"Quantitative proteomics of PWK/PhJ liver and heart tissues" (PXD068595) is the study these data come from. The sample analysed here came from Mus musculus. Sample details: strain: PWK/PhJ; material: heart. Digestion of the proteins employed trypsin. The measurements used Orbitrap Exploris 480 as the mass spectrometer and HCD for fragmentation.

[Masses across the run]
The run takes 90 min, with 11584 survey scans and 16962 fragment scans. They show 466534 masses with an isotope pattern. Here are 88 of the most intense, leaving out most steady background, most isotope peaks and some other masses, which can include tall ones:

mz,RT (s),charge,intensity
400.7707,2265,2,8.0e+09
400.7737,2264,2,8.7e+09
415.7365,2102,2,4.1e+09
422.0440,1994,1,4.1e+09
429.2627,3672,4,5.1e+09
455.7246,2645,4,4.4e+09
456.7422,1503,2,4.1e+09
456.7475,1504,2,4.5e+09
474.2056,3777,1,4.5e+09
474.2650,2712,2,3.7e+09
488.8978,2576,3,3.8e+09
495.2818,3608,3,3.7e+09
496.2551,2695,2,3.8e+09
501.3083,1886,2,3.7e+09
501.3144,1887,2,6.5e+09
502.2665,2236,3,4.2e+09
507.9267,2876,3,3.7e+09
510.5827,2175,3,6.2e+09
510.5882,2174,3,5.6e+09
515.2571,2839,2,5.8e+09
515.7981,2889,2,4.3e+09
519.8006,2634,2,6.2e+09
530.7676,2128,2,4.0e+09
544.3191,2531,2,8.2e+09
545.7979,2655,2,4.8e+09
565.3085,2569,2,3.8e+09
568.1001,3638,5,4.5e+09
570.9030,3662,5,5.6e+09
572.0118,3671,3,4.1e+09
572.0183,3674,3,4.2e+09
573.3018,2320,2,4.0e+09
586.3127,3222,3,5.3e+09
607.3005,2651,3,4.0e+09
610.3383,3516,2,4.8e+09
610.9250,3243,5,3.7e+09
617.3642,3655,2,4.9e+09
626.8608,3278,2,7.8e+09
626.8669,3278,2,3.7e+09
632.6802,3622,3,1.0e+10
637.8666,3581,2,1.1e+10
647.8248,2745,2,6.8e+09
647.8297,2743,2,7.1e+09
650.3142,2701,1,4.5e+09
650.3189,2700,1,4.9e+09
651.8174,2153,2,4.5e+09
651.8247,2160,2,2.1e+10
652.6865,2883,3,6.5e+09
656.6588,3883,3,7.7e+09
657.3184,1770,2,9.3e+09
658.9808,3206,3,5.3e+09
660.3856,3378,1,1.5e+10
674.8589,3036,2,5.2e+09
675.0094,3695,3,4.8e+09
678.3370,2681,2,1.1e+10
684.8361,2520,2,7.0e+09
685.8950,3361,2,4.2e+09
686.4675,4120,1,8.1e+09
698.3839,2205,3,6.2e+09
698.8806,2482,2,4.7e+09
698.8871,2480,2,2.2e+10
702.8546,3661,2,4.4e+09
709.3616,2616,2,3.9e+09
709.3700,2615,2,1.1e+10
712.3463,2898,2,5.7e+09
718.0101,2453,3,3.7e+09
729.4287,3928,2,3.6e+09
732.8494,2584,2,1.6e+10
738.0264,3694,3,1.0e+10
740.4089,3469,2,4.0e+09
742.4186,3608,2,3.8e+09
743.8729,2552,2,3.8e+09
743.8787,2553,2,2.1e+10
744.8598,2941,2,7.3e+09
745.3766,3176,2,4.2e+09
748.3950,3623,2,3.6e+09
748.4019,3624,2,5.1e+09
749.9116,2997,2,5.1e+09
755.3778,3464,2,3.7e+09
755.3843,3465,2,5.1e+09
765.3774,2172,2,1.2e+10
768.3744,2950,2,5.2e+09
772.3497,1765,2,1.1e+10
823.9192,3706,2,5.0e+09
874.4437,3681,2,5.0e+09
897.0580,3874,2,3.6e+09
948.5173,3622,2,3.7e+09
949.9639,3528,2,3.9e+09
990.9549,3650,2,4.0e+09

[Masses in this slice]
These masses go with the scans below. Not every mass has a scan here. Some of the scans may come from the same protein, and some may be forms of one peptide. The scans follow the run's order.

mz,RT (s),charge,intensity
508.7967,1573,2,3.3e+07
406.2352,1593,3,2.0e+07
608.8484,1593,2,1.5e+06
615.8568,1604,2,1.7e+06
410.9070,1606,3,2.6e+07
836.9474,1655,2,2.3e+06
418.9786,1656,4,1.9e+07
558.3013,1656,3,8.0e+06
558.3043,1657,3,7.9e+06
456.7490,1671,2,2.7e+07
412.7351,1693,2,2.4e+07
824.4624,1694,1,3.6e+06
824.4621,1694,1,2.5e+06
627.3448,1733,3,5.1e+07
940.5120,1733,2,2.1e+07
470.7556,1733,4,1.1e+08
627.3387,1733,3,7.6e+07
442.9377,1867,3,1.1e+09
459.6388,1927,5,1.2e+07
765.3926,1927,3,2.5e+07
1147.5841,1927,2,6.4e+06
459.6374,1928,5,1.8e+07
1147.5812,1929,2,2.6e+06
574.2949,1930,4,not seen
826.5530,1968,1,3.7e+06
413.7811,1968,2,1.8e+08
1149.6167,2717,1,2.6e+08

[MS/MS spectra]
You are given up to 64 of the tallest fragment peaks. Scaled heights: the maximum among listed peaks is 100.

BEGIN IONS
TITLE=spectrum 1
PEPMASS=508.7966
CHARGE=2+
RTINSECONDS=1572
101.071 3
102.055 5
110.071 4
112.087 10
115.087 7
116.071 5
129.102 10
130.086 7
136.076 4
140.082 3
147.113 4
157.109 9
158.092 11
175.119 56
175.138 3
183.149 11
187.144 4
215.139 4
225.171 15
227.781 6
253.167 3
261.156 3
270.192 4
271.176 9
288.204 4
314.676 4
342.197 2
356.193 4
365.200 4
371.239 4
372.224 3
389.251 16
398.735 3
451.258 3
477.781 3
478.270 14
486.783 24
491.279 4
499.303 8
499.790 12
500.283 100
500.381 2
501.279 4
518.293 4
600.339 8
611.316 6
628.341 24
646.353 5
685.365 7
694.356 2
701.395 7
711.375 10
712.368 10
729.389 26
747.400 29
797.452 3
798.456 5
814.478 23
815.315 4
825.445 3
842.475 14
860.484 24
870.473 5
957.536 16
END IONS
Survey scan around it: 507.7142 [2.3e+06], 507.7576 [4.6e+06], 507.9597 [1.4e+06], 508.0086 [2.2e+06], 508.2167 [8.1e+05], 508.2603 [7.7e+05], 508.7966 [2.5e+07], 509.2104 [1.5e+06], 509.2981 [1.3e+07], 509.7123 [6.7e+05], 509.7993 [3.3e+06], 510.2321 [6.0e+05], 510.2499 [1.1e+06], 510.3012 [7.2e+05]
Assigned peaks: 175.119 [y1], 288.204 [y2], 389.251 [y3], 518.293 [y4], 646.353 [y5], 747.400 [y6], 860.484 [y7], 270.192 [b2], 371.239 [b3], 499.303 [b4], 628.341 [b5], 314.676 [b5^2], 729.389 [b6], 365.200 [b6^2], 842.475 [b7], 157.109 [y1-18], 158.092 [y1-17], 271.176 [y2-17], 372.224 [y3-17], 253.167 [b2-17], 611.316 [b5-17], 711.375 [b6-18], 712.368 [b6-17], 356.193 [b6-18^2], 825.445 [b7-17], 701.395 [a6], 814.478 [a7], 499.790 [parent-18^2], 500.283 [parent-17^2], 187.144 [IT-28 internal], 215.139 [IT internal], 101.071 [imm(Q)], 102.055 [imm(E)], 112.087 [imm(R-17)]
Sequences that fit:
#1 RITQETIR, 99%
Source protein: Titin (Ttn, A2ASS6)

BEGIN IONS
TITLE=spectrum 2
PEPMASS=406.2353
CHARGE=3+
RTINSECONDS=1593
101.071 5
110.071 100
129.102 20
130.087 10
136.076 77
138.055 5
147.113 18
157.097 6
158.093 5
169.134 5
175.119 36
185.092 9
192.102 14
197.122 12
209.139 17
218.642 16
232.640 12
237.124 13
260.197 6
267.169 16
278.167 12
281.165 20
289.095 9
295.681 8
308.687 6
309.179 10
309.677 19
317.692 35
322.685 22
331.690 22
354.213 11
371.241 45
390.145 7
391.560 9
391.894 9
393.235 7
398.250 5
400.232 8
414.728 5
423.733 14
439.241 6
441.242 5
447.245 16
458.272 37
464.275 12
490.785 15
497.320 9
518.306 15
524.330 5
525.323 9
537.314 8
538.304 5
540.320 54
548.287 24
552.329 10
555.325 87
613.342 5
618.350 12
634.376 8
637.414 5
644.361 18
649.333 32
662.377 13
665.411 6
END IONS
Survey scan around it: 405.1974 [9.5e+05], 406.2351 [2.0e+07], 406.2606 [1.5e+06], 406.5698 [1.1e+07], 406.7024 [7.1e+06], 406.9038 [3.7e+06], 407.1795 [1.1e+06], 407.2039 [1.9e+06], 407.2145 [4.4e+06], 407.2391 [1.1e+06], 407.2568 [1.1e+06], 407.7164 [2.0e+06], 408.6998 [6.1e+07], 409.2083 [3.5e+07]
Assigned peaks: 175.119 [y1], 371.241 [y3], 458.272 [y4], 555.325 [y5], 278.167 [y5^2], 490.785 [y9^2], 540.320 [y10^2], 393.235 [b3], 197.122 [b3^2], 464.275 [b4], 232.640 [b4^2], 281.165 [b5^2], 662.377 [b6], 331.690 [b6^2], 423.733 [b8^2], 158.093 [y1-17], 354.213 [y3-17], 441.242 [y4-17], 537.314 [y5-18], 538.304 [y5-17], 447.245 [b4-17], 644.361 [b6-18], 322.685 [b6-18^2], 414.728 [b8-18^2], 209.139 [a2], 634.376 [a6], 400.232 [parent-18^3], 157.097 [PS-28 internal], 185.092 [PS internal], 110.071 [imm(H)]
Sequences that fit:
#1 HVRAPTPSPVR, 99%
Source protein: Titin (Ttn, A2ASS6)

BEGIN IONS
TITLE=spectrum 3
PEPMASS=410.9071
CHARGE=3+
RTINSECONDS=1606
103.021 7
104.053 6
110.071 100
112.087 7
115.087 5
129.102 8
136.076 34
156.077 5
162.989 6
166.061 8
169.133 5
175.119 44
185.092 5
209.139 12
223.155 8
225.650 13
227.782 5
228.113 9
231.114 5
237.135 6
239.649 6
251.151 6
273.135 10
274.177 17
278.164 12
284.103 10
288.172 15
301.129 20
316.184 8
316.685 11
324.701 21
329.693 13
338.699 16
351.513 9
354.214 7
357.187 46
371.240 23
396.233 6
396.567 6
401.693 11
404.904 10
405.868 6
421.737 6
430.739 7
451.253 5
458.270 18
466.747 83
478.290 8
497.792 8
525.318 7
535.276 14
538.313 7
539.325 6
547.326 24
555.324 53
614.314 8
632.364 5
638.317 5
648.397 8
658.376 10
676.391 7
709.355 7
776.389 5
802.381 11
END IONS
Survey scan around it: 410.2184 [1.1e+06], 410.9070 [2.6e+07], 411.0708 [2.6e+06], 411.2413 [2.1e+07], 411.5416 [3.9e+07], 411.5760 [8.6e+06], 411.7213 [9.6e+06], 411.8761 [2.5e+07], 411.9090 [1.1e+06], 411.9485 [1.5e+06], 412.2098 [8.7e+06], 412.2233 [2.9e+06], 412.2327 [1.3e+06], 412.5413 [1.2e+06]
Against scan 2, this peptide measures about 14.02 Da heavier. Recurring here: that scan's y1, y3, y4, y5 and y5^2. Moved by the same mass, divided by the ion's charge: scan 2's b4 to 478.290, b4^2 to 239.649, b5^2 to 288.172, b6 to 676.391, b6^2 to 338.699.
Assigned peaks: 175.119 [y1], 371.240 [y3], 458.270 [y4], 555.324 [y5], 278.164 [y5^2], 497.792 [y9^2], 547.326 [y10^2], 237.135 [b2], 478.290 [b4], 239.649 [b4^2], 288.172 [b5^2], 676.391 [b6], 338.699 [b6^2], 430.739 [b8^2], 354.214 [y3-17], 538.313 [y10-18^2], 658.376 [b6-18], 329.693 [b6-18^2], 421.737 [b8-18^2], 209.139 [a2], 648.397 [a6], 404.904 [parent-18^3], 185.092 [PS internal], 110.071 [imm(H)], 112.087 [imm(R-17)]
Sequences that fit:
#1 HVR(me)APTPSPVR, 85%
Source protein: Titin (Ttn, A2ASS6)

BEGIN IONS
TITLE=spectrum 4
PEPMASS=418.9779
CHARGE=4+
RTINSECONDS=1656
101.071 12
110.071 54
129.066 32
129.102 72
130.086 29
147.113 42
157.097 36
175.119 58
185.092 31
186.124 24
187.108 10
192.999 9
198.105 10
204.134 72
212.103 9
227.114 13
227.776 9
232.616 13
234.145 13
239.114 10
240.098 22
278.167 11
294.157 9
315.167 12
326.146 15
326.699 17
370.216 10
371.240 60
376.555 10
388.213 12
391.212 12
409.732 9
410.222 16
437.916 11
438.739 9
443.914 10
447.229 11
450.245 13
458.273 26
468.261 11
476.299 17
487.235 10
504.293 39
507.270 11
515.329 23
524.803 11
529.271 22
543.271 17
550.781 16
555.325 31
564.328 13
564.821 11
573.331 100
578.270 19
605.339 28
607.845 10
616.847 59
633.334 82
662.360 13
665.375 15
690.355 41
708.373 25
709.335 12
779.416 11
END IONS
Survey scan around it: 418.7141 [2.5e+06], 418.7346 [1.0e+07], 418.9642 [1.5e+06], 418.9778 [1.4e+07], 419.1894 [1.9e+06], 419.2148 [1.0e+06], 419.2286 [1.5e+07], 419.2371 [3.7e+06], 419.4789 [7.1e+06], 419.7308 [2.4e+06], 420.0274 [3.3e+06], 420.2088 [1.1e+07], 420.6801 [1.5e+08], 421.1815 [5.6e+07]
Assigned peaks: 175.119 [y1], 371.240 [y3], 186.124 [y3^2], 458.273 [y4], 555.325 [y5], 278.167 [y5^2], 779.416 [y7], 468.261 [y8^2], 524.803 [y9^2], 573.331 [y10^2], 616.847 [y11^2], 665.375 [y12^2], 443.914 [y12^3], 564.328 [y10-18^2], 564.821 [y10-17^2], 607.845 [y11-18^2], 239.114 [b2-18], 240.098 [b2-17], 326.146 [b3-18], 438.739 [b8-18^2], 507.270 [b9-18^2], 550.781 [b10-18^2], 101.071 [a1], 157.097 [SP-28 internal], 185.092 [SP internal], 110.071 [imm(H)]
Sequences that fit:
#1 QQSPSPIRHSPSPVR, 99%
Source protein: Titin (Ttn, A2ASS6)
Likely also present: SRFLEGK [z=2] - 147.113 [y1], 204.134 [y2], 391.212 [b3], 504.293 [b4], 633.334 [b5], 690.355 [b6]

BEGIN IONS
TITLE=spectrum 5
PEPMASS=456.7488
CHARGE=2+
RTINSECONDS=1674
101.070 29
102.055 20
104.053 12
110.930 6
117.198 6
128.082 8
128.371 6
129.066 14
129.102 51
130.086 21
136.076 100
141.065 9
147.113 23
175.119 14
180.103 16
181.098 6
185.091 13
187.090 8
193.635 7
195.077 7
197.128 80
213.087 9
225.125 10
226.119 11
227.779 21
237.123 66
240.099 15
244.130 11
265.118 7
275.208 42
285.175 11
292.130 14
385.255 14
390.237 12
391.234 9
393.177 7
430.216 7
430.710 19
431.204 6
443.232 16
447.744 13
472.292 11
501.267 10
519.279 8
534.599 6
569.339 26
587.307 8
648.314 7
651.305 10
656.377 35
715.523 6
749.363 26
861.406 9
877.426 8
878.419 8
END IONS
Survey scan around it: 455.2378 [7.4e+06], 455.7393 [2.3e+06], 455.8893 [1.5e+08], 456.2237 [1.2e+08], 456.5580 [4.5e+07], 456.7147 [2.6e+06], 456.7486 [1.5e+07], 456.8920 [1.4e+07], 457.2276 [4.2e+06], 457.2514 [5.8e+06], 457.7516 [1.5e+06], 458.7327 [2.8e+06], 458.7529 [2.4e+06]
Assigned peaks: 175.119 [y1], 385.255 [y3], 472.292 [y4], 569.339 [y5], 285.175 [y5^2], 656.377 [y6], 240.099 [b2-17], 101.070 [a1], 447.744 [parent-18^2]
Sequences that fit:
#1 QQSPSPIR, 98%
Source protein: Titin (Ttn, A2ASS6)

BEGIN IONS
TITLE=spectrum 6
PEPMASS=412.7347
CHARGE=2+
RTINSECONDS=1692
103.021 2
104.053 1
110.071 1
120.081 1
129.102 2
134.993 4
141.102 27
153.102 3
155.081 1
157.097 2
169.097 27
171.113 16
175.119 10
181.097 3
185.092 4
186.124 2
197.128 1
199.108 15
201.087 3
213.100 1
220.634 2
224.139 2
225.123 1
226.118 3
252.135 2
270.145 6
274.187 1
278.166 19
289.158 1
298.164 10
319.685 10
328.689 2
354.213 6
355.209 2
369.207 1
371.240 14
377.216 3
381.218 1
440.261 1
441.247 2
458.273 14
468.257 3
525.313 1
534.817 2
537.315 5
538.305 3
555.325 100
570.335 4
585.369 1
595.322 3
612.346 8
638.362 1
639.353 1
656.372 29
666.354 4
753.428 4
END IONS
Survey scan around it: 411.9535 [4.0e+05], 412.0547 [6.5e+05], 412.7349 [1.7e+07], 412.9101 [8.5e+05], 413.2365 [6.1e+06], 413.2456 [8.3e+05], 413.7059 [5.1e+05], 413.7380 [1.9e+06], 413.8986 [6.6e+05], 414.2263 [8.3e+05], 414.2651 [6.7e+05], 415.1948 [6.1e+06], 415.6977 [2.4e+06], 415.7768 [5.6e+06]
Relative to scan 2, this peptide measures about 392.23 Da lighter. Shared peaks include scan 2's y1, y3, y4, y5 and y5^2. Moved by the same mass: that scan's b6 to 270.145 (b3 here).
Assigned peaks: 175.119 [y1], 274.187 [y2], 371.240 [y3], 458.273 [y4], 555.325 [y5], 278.166 [y5^2], 656.372 [y6], 328.689 [y6^2], 753.428 [y7], 377.216 [y7^2], 169.097 [b2], 270.145 [b3], 354.213 [y3-17], 440.261 [y4-18], 441.247 [y4-17], 220.634 [y4-18^2], 537.315 [y5-18], 638.362 [y6-18], 319.685 [y6-18^2], 252.135 [b3-18], 141.102 [a2], 157.097 [PS-28 internal], 171.113 [PT-28 internal], 181.097 [PT-18 internal], 185.092 [PS internal], 197.128 [PV internal], 199.108 [PT internal]
Sequences that fit:
#1 APTPSPVR, 99%
Source protein: Titin (Ttn, A2ASS6)

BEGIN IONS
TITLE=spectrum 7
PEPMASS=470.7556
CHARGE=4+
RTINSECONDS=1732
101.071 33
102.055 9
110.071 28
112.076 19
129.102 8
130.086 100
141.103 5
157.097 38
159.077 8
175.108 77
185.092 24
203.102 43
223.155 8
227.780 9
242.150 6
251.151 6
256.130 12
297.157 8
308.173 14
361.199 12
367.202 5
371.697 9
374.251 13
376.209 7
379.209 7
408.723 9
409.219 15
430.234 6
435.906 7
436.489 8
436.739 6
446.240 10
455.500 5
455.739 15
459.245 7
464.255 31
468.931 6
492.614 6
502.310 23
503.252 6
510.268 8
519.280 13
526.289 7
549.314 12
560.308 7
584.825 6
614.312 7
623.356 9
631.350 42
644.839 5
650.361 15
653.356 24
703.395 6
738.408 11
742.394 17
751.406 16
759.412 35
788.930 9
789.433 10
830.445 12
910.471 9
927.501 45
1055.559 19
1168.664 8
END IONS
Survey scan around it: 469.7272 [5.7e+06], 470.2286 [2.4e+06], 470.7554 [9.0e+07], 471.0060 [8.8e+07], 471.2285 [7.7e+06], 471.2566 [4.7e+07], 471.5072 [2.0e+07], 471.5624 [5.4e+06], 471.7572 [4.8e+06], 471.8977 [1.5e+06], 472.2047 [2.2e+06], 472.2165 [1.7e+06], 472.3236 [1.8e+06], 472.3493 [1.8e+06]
Assigned peaks: 374.251 [y3], 502.310 [y4], 631.350 [y5], 759.412 [y6], 830.445 [y7], 927.501 [y8], 464.255 [y8^2], 1055.559 [y9], 584.825 [y10^2], 653.356 [y11^2], 435.906 [y11^3], 468.931 [y12^3], 738.408 [y13^2], 788.930 [y14^2], 526.289 [y14^3], 203.102 [b2], 129.102 [y1-18], 130.086 [y1-17], 371.697 [y6-17^2], 910.471 [y8-17], 455.739 [y8-17^2], 519.280 [y9-18^2], 644.839 [y11-17^2], 185.092 [b2-18], 175.108 [a2], 223.155 [HI-28 internal], 242.150 [IQ internal], 251.151 [HI internal], 297.157 [QPA internal], 308.173 [AVH internal], 379.209 [HIQ internal], 409.219 [TAVH internal], 101.071 [imm(Q)], 102.055 [imm(E)], 110.071 [imm(H)], 789.433 [y14^2+i]
Sequences that fit:
#1 TTTTAVHIQPAQEQARK, 99%
Source protein: Titin (Ttn, A2ASS6)

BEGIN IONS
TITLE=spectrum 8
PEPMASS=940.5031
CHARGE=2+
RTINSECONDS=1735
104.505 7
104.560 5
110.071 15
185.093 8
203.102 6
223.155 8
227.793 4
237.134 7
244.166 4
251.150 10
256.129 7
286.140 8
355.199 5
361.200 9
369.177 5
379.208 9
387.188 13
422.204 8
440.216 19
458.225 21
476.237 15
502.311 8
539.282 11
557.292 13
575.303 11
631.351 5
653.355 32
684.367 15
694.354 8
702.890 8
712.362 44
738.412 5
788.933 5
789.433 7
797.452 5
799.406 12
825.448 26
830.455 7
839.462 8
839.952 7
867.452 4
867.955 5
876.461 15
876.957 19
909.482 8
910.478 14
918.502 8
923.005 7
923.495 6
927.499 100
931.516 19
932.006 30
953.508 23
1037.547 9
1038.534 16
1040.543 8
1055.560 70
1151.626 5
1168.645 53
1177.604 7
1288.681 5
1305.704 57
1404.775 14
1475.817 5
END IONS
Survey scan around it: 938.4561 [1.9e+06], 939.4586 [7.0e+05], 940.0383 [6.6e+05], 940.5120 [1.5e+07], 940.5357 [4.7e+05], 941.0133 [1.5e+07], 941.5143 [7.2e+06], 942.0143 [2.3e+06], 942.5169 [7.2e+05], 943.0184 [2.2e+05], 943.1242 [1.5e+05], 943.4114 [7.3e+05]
The same neutral mass as scan 7, in a different charge state and at about the same time. Recurring here: that scan's y4, y5, y7, y8, y9, y11^2, y13^2 and y14^2.
Assigned peaks: 502.311 [y4], 631.351 [y5], 830.455 [y7], 927.499 [y8], 1055.560 [y9], 1168.645 [y10], 1305.704 [y11], 653.355 [y11^2], 1404.775 [y12], 702.890 [y12^2], 1475.817 [y13], 738.412 [y13^2], 788.933 [y14^2], 839.462 [y15^2], 203.102 [b2], 476.237 [b5], 575.303 [b6], 712.362 [b7], 825.448 [b8], 953.508 [b9], 867.452 [b16^2], 909.482 [y8-18], 910.478 [y8-17], 1037.547 [y9-18], 1038.534 [y9-17], 1151.626 [y10-17], 1288.681 [y11-17], 185.093 [b2-18], 286.140 [b3-18], 387.188 [b4-18], 458.225 [b5-18], 557.292 [b6-18], 694.354 [b7-18], 684.367 [a7], 797.452 [a8], 223.155 [HI-28 internal], 237.134 [VH internal], 251.150 [HI internal], 379.208 [HIQ internal], 110.071 [imm(H)], 789.433 [y14^2+i], 867.955 [b16^2+i]
Sequences that fit:
#1 TTTTAVHIQPAQEQARK, 99%
Source protein: Titin (Ttn, A2ASS6)

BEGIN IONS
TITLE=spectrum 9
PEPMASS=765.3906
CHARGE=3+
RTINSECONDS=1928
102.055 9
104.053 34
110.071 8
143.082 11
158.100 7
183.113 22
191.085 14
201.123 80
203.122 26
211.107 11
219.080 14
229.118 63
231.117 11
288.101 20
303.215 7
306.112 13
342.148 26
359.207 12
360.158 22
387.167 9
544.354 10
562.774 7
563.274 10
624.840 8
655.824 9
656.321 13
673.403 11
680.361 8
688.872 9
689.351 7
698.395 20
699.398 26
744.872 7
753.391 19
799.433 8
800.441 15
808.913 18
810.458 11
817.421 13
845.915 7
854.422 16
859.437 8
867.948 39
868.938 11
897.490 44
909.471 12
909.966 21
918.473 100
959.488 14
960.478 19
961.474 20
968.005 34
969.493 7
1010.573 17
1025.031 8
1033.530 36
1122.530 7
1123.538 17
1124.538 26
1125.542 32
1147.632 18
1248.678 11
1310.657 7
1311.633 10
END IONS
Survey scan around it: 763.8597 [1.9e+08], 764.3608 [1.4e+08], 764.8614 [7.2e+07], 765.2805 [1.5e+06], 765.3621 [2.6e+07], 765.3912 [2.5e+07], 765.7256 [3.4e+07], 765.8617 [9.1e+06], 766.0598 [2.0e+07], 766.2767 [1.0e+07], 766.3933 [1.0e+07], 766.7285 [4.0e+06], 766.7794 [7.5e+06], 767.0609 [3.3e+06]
Assigned peaks: 303.215 [y2], 544.354 [y4], 673.403 [y5], 810.458 [y6], 897.490 [y7], 1010.573 [y8], 1147.632 [y9], 1248.678 [y10], 624.840 [y10^2], 688.872 [y11^2], 753.391 [y12^2], 817.421 [y13^2], 867.948 [y14^2], 918.473 [y15^2], 968.005 [y16^2], 1033.530 [y17^2], 689.351 [y17^3], 229.118 [b2], 360.158 [b3], 680.361 [y11-17^2], 808.913 [y13-17^2], 859.437 [y14-17^2], 909.471 [y15-18^2], 909.966 [y15-17^2], 959.488 [y16-17^2], 211.107 [b2-18], 342.148 [b3-18], 102.055 [a1], 201.123 [a2], 203.122 [VM-28 internal], 231.117 [VM internal], 104.053 [imm(M)], 110.071 [imm(H)]
Sequences that fit:
#1 EVMVTTQEQTHISHEQIRK, 99%
Source protein: Titin (Ttn, A2ASS6)

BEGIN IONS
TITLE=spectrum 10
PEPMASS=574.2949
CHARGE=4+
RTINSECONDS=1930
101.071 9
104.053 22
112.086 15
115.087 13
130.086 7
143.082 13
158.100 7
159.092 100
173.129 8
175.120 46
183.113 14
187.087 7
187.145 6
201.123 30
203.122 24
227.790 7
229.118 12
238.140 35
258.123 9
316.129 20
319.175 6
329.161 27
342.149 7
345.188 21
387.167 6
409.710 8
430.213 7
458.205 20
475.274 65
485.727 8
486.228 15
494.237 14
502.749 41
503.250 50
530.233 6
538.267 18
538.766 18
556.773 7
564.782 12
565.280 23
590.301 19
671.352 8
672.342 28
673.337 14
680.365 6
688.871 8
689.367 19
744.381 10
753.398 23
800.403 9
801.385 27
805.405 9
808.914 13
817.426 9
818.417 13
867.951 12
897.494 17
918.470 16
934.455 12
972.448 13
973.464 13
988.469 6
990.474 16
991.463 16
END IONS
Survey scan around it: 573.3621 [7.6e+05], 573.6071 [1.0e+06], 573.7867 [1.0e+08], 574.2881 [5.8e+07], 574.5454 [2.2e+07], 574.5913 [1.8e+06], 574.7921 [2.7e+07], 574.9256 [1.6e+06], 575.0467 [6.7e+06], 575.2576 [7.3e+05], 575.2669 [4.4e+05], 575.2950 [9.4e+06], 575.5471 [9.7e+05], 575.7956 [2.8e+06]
The same neutral mass as scan 9, in a different charge state and at about the same time. Recurring here: that scan's b2, y7, y11^2, y12^2, y13^2, y14^2 and y15^2.
Assigned peaks: 897.494 [y7], 688.871 [y11^2], 753.398 [y12^2], 817.426 [y13^2], 867.951 [y14^2], 918.470 [y15^2], 229.118 [b2], 130.086 [y1-17], 680.365 [y11-17^2], 744.381 [y12-18^2], 808.914 [y13-17^2], 342.149 [b3-18], 201.123 [a2], 101.071 [imm(Q)], 104.053 [imm(M)], 112.086 [imm(R-17)]
Sequences that fit:
#1 EVMVTTQEQTHISHEQIRK, 90%
Source protein: Titin (Ttn, A2ASS6)
Likely also present: AAWEVDSGRR [z=2] - 143.082 [b2], 175.120 [y1], 329.161 [b3], 458.205 [b4], 475.274 [y4], 590.301 [y5], 689.367 [y6], 818.417 [y7]

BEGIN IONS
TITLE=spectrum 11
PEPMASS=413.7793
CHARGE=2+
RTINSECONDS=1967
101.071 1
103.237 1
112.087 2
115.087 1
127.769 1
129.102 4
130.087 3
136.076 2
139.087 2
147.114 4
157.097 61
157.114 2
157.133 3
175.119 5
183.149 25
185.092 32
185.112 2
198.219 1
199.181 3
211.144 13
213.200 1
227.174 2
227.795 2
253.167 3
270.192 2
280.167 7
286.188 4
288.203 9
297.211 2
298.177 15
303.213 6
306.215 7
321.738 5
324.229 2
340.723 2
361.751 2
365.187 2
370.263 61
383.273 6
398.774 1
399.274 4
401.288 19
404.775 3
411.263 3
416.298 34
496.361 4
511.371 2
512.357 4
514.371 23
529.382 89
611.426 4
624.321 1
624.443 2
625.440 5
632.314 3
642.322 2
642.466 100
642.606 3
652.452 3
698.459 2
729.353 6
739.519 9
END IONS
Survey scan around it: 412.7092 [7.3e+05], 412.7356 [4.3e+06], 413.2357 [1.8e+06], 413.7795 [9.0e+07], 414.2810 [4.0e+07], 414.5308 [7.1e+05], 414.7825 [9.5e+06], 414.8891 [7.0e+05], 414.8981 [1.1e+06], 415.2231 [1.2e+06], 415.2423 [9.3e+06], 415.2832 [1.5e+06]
Assigned peaks: 147.114 [y1], 303.213 [y2], 416.298 [y3], 529.382 [y4], 642.466 [y5], 321.738 [y5^2], 739.519 [y6], 370.263 [y6^2], 185.092 [b2], 298.177 [b3], 411.263 [b4], 340.723 [b6^2], 129.102 [y1-18], 130.087 [y1-17], 286.188 [y2-17], 399.274 [y3-17], 511.371 [y4-18], 512.357 [y4-17], 625.440 [y5-17], 361.751 [y6-17^2], 280.167 [b3-18], 157.097 [a2], 404.775 [parent-18^2], 183.149 [PL-28 internal], 199.181 [LL-28 internal], 211.144 [PL internal], 227.174 [LL internal], 270.192 [IR internal], 324.229 [PLL internal], 496.361 [LLIR internal], 112.087 [imm(R-17)]
Sequences that fit:
#1 SPLLIRK, 99%
Source protein: Titin (Ttn, A2ASS6)

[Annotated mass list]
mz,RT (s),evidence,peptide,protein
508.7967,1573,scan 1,RITQETIR,Ttn
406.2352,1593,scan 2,HVRAPTPSPVR,Ttn
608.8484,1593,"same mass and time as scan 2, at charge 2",HVRAPTPSPVR,Ttn
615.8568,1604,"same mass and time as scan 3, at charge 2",HVR(me)APTPSPVR,Ttn
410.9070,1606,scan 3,HVR(me)APTPSPVR,Ttn
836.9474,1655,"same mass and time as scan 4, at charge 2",QQSPSPIRHSPSPVR,Ttn
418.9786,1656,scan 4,QQSPSPIRHSPSPVR,Ttn
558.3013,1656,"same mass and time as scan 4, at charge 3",QQSPSPIRHSPSPVR,Ttn
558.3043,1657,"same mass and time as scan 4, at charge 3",QQSPSPIRHSPSPVR,Ttn
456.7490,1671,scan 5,QQSPSPIR,Ttn
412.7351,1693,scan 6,APTPSPVR,Ttn
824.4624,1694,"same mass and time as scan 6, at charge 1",APTPSPVR,Ttn
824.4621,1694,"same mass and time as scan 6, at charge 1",APTPSPVR,Ttn
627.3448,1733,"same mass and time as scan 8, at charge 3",TTTTAVHIQPAQEQARK,Ttn
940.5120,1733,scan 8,TTTTAVHIQPAQEQARK,Ttn
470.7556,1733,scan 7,TTTTAVHIQPAQEQARK,Ttn
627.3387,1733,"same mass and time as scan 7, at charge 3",TTTTAVHIQPAQEQARK,Ttn
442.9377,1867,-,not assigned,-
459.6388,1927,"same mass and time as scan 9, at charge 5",EVMVTTQEQTHISHEQIRK,Ttn
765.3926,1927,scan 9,EVMVTTQEQTHISHEQIRK,Ttn
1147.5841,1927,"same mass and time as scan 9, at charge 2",EVMVTTQEQTHISHEQIRK,Ttn
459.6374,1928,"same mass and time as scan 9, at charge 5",EVMVTTQEQTHISHEQIRK,Ttn
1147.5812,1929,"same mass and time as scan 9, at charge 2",EVMVTTQEQTHISHEQIRK,Ttn
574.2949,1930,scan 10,EVMVTTQEQTHISHEQIRK,Ttn
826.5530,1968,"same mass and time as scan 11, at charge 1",SPLLIRK,Ttn
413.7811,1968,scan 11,SPLLIRK,Ttn
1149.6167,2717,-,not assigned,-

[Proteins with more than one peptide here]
- Scans 1, 2, 3, 4, 5, 6, 7, 8, 9, 10 and 11: 8 peptides of Titin (Ttn, A2ASS6). These scans cover residues 279-304, 322-328, 452-468, 496-514 and 550-557 of its 35213 residues.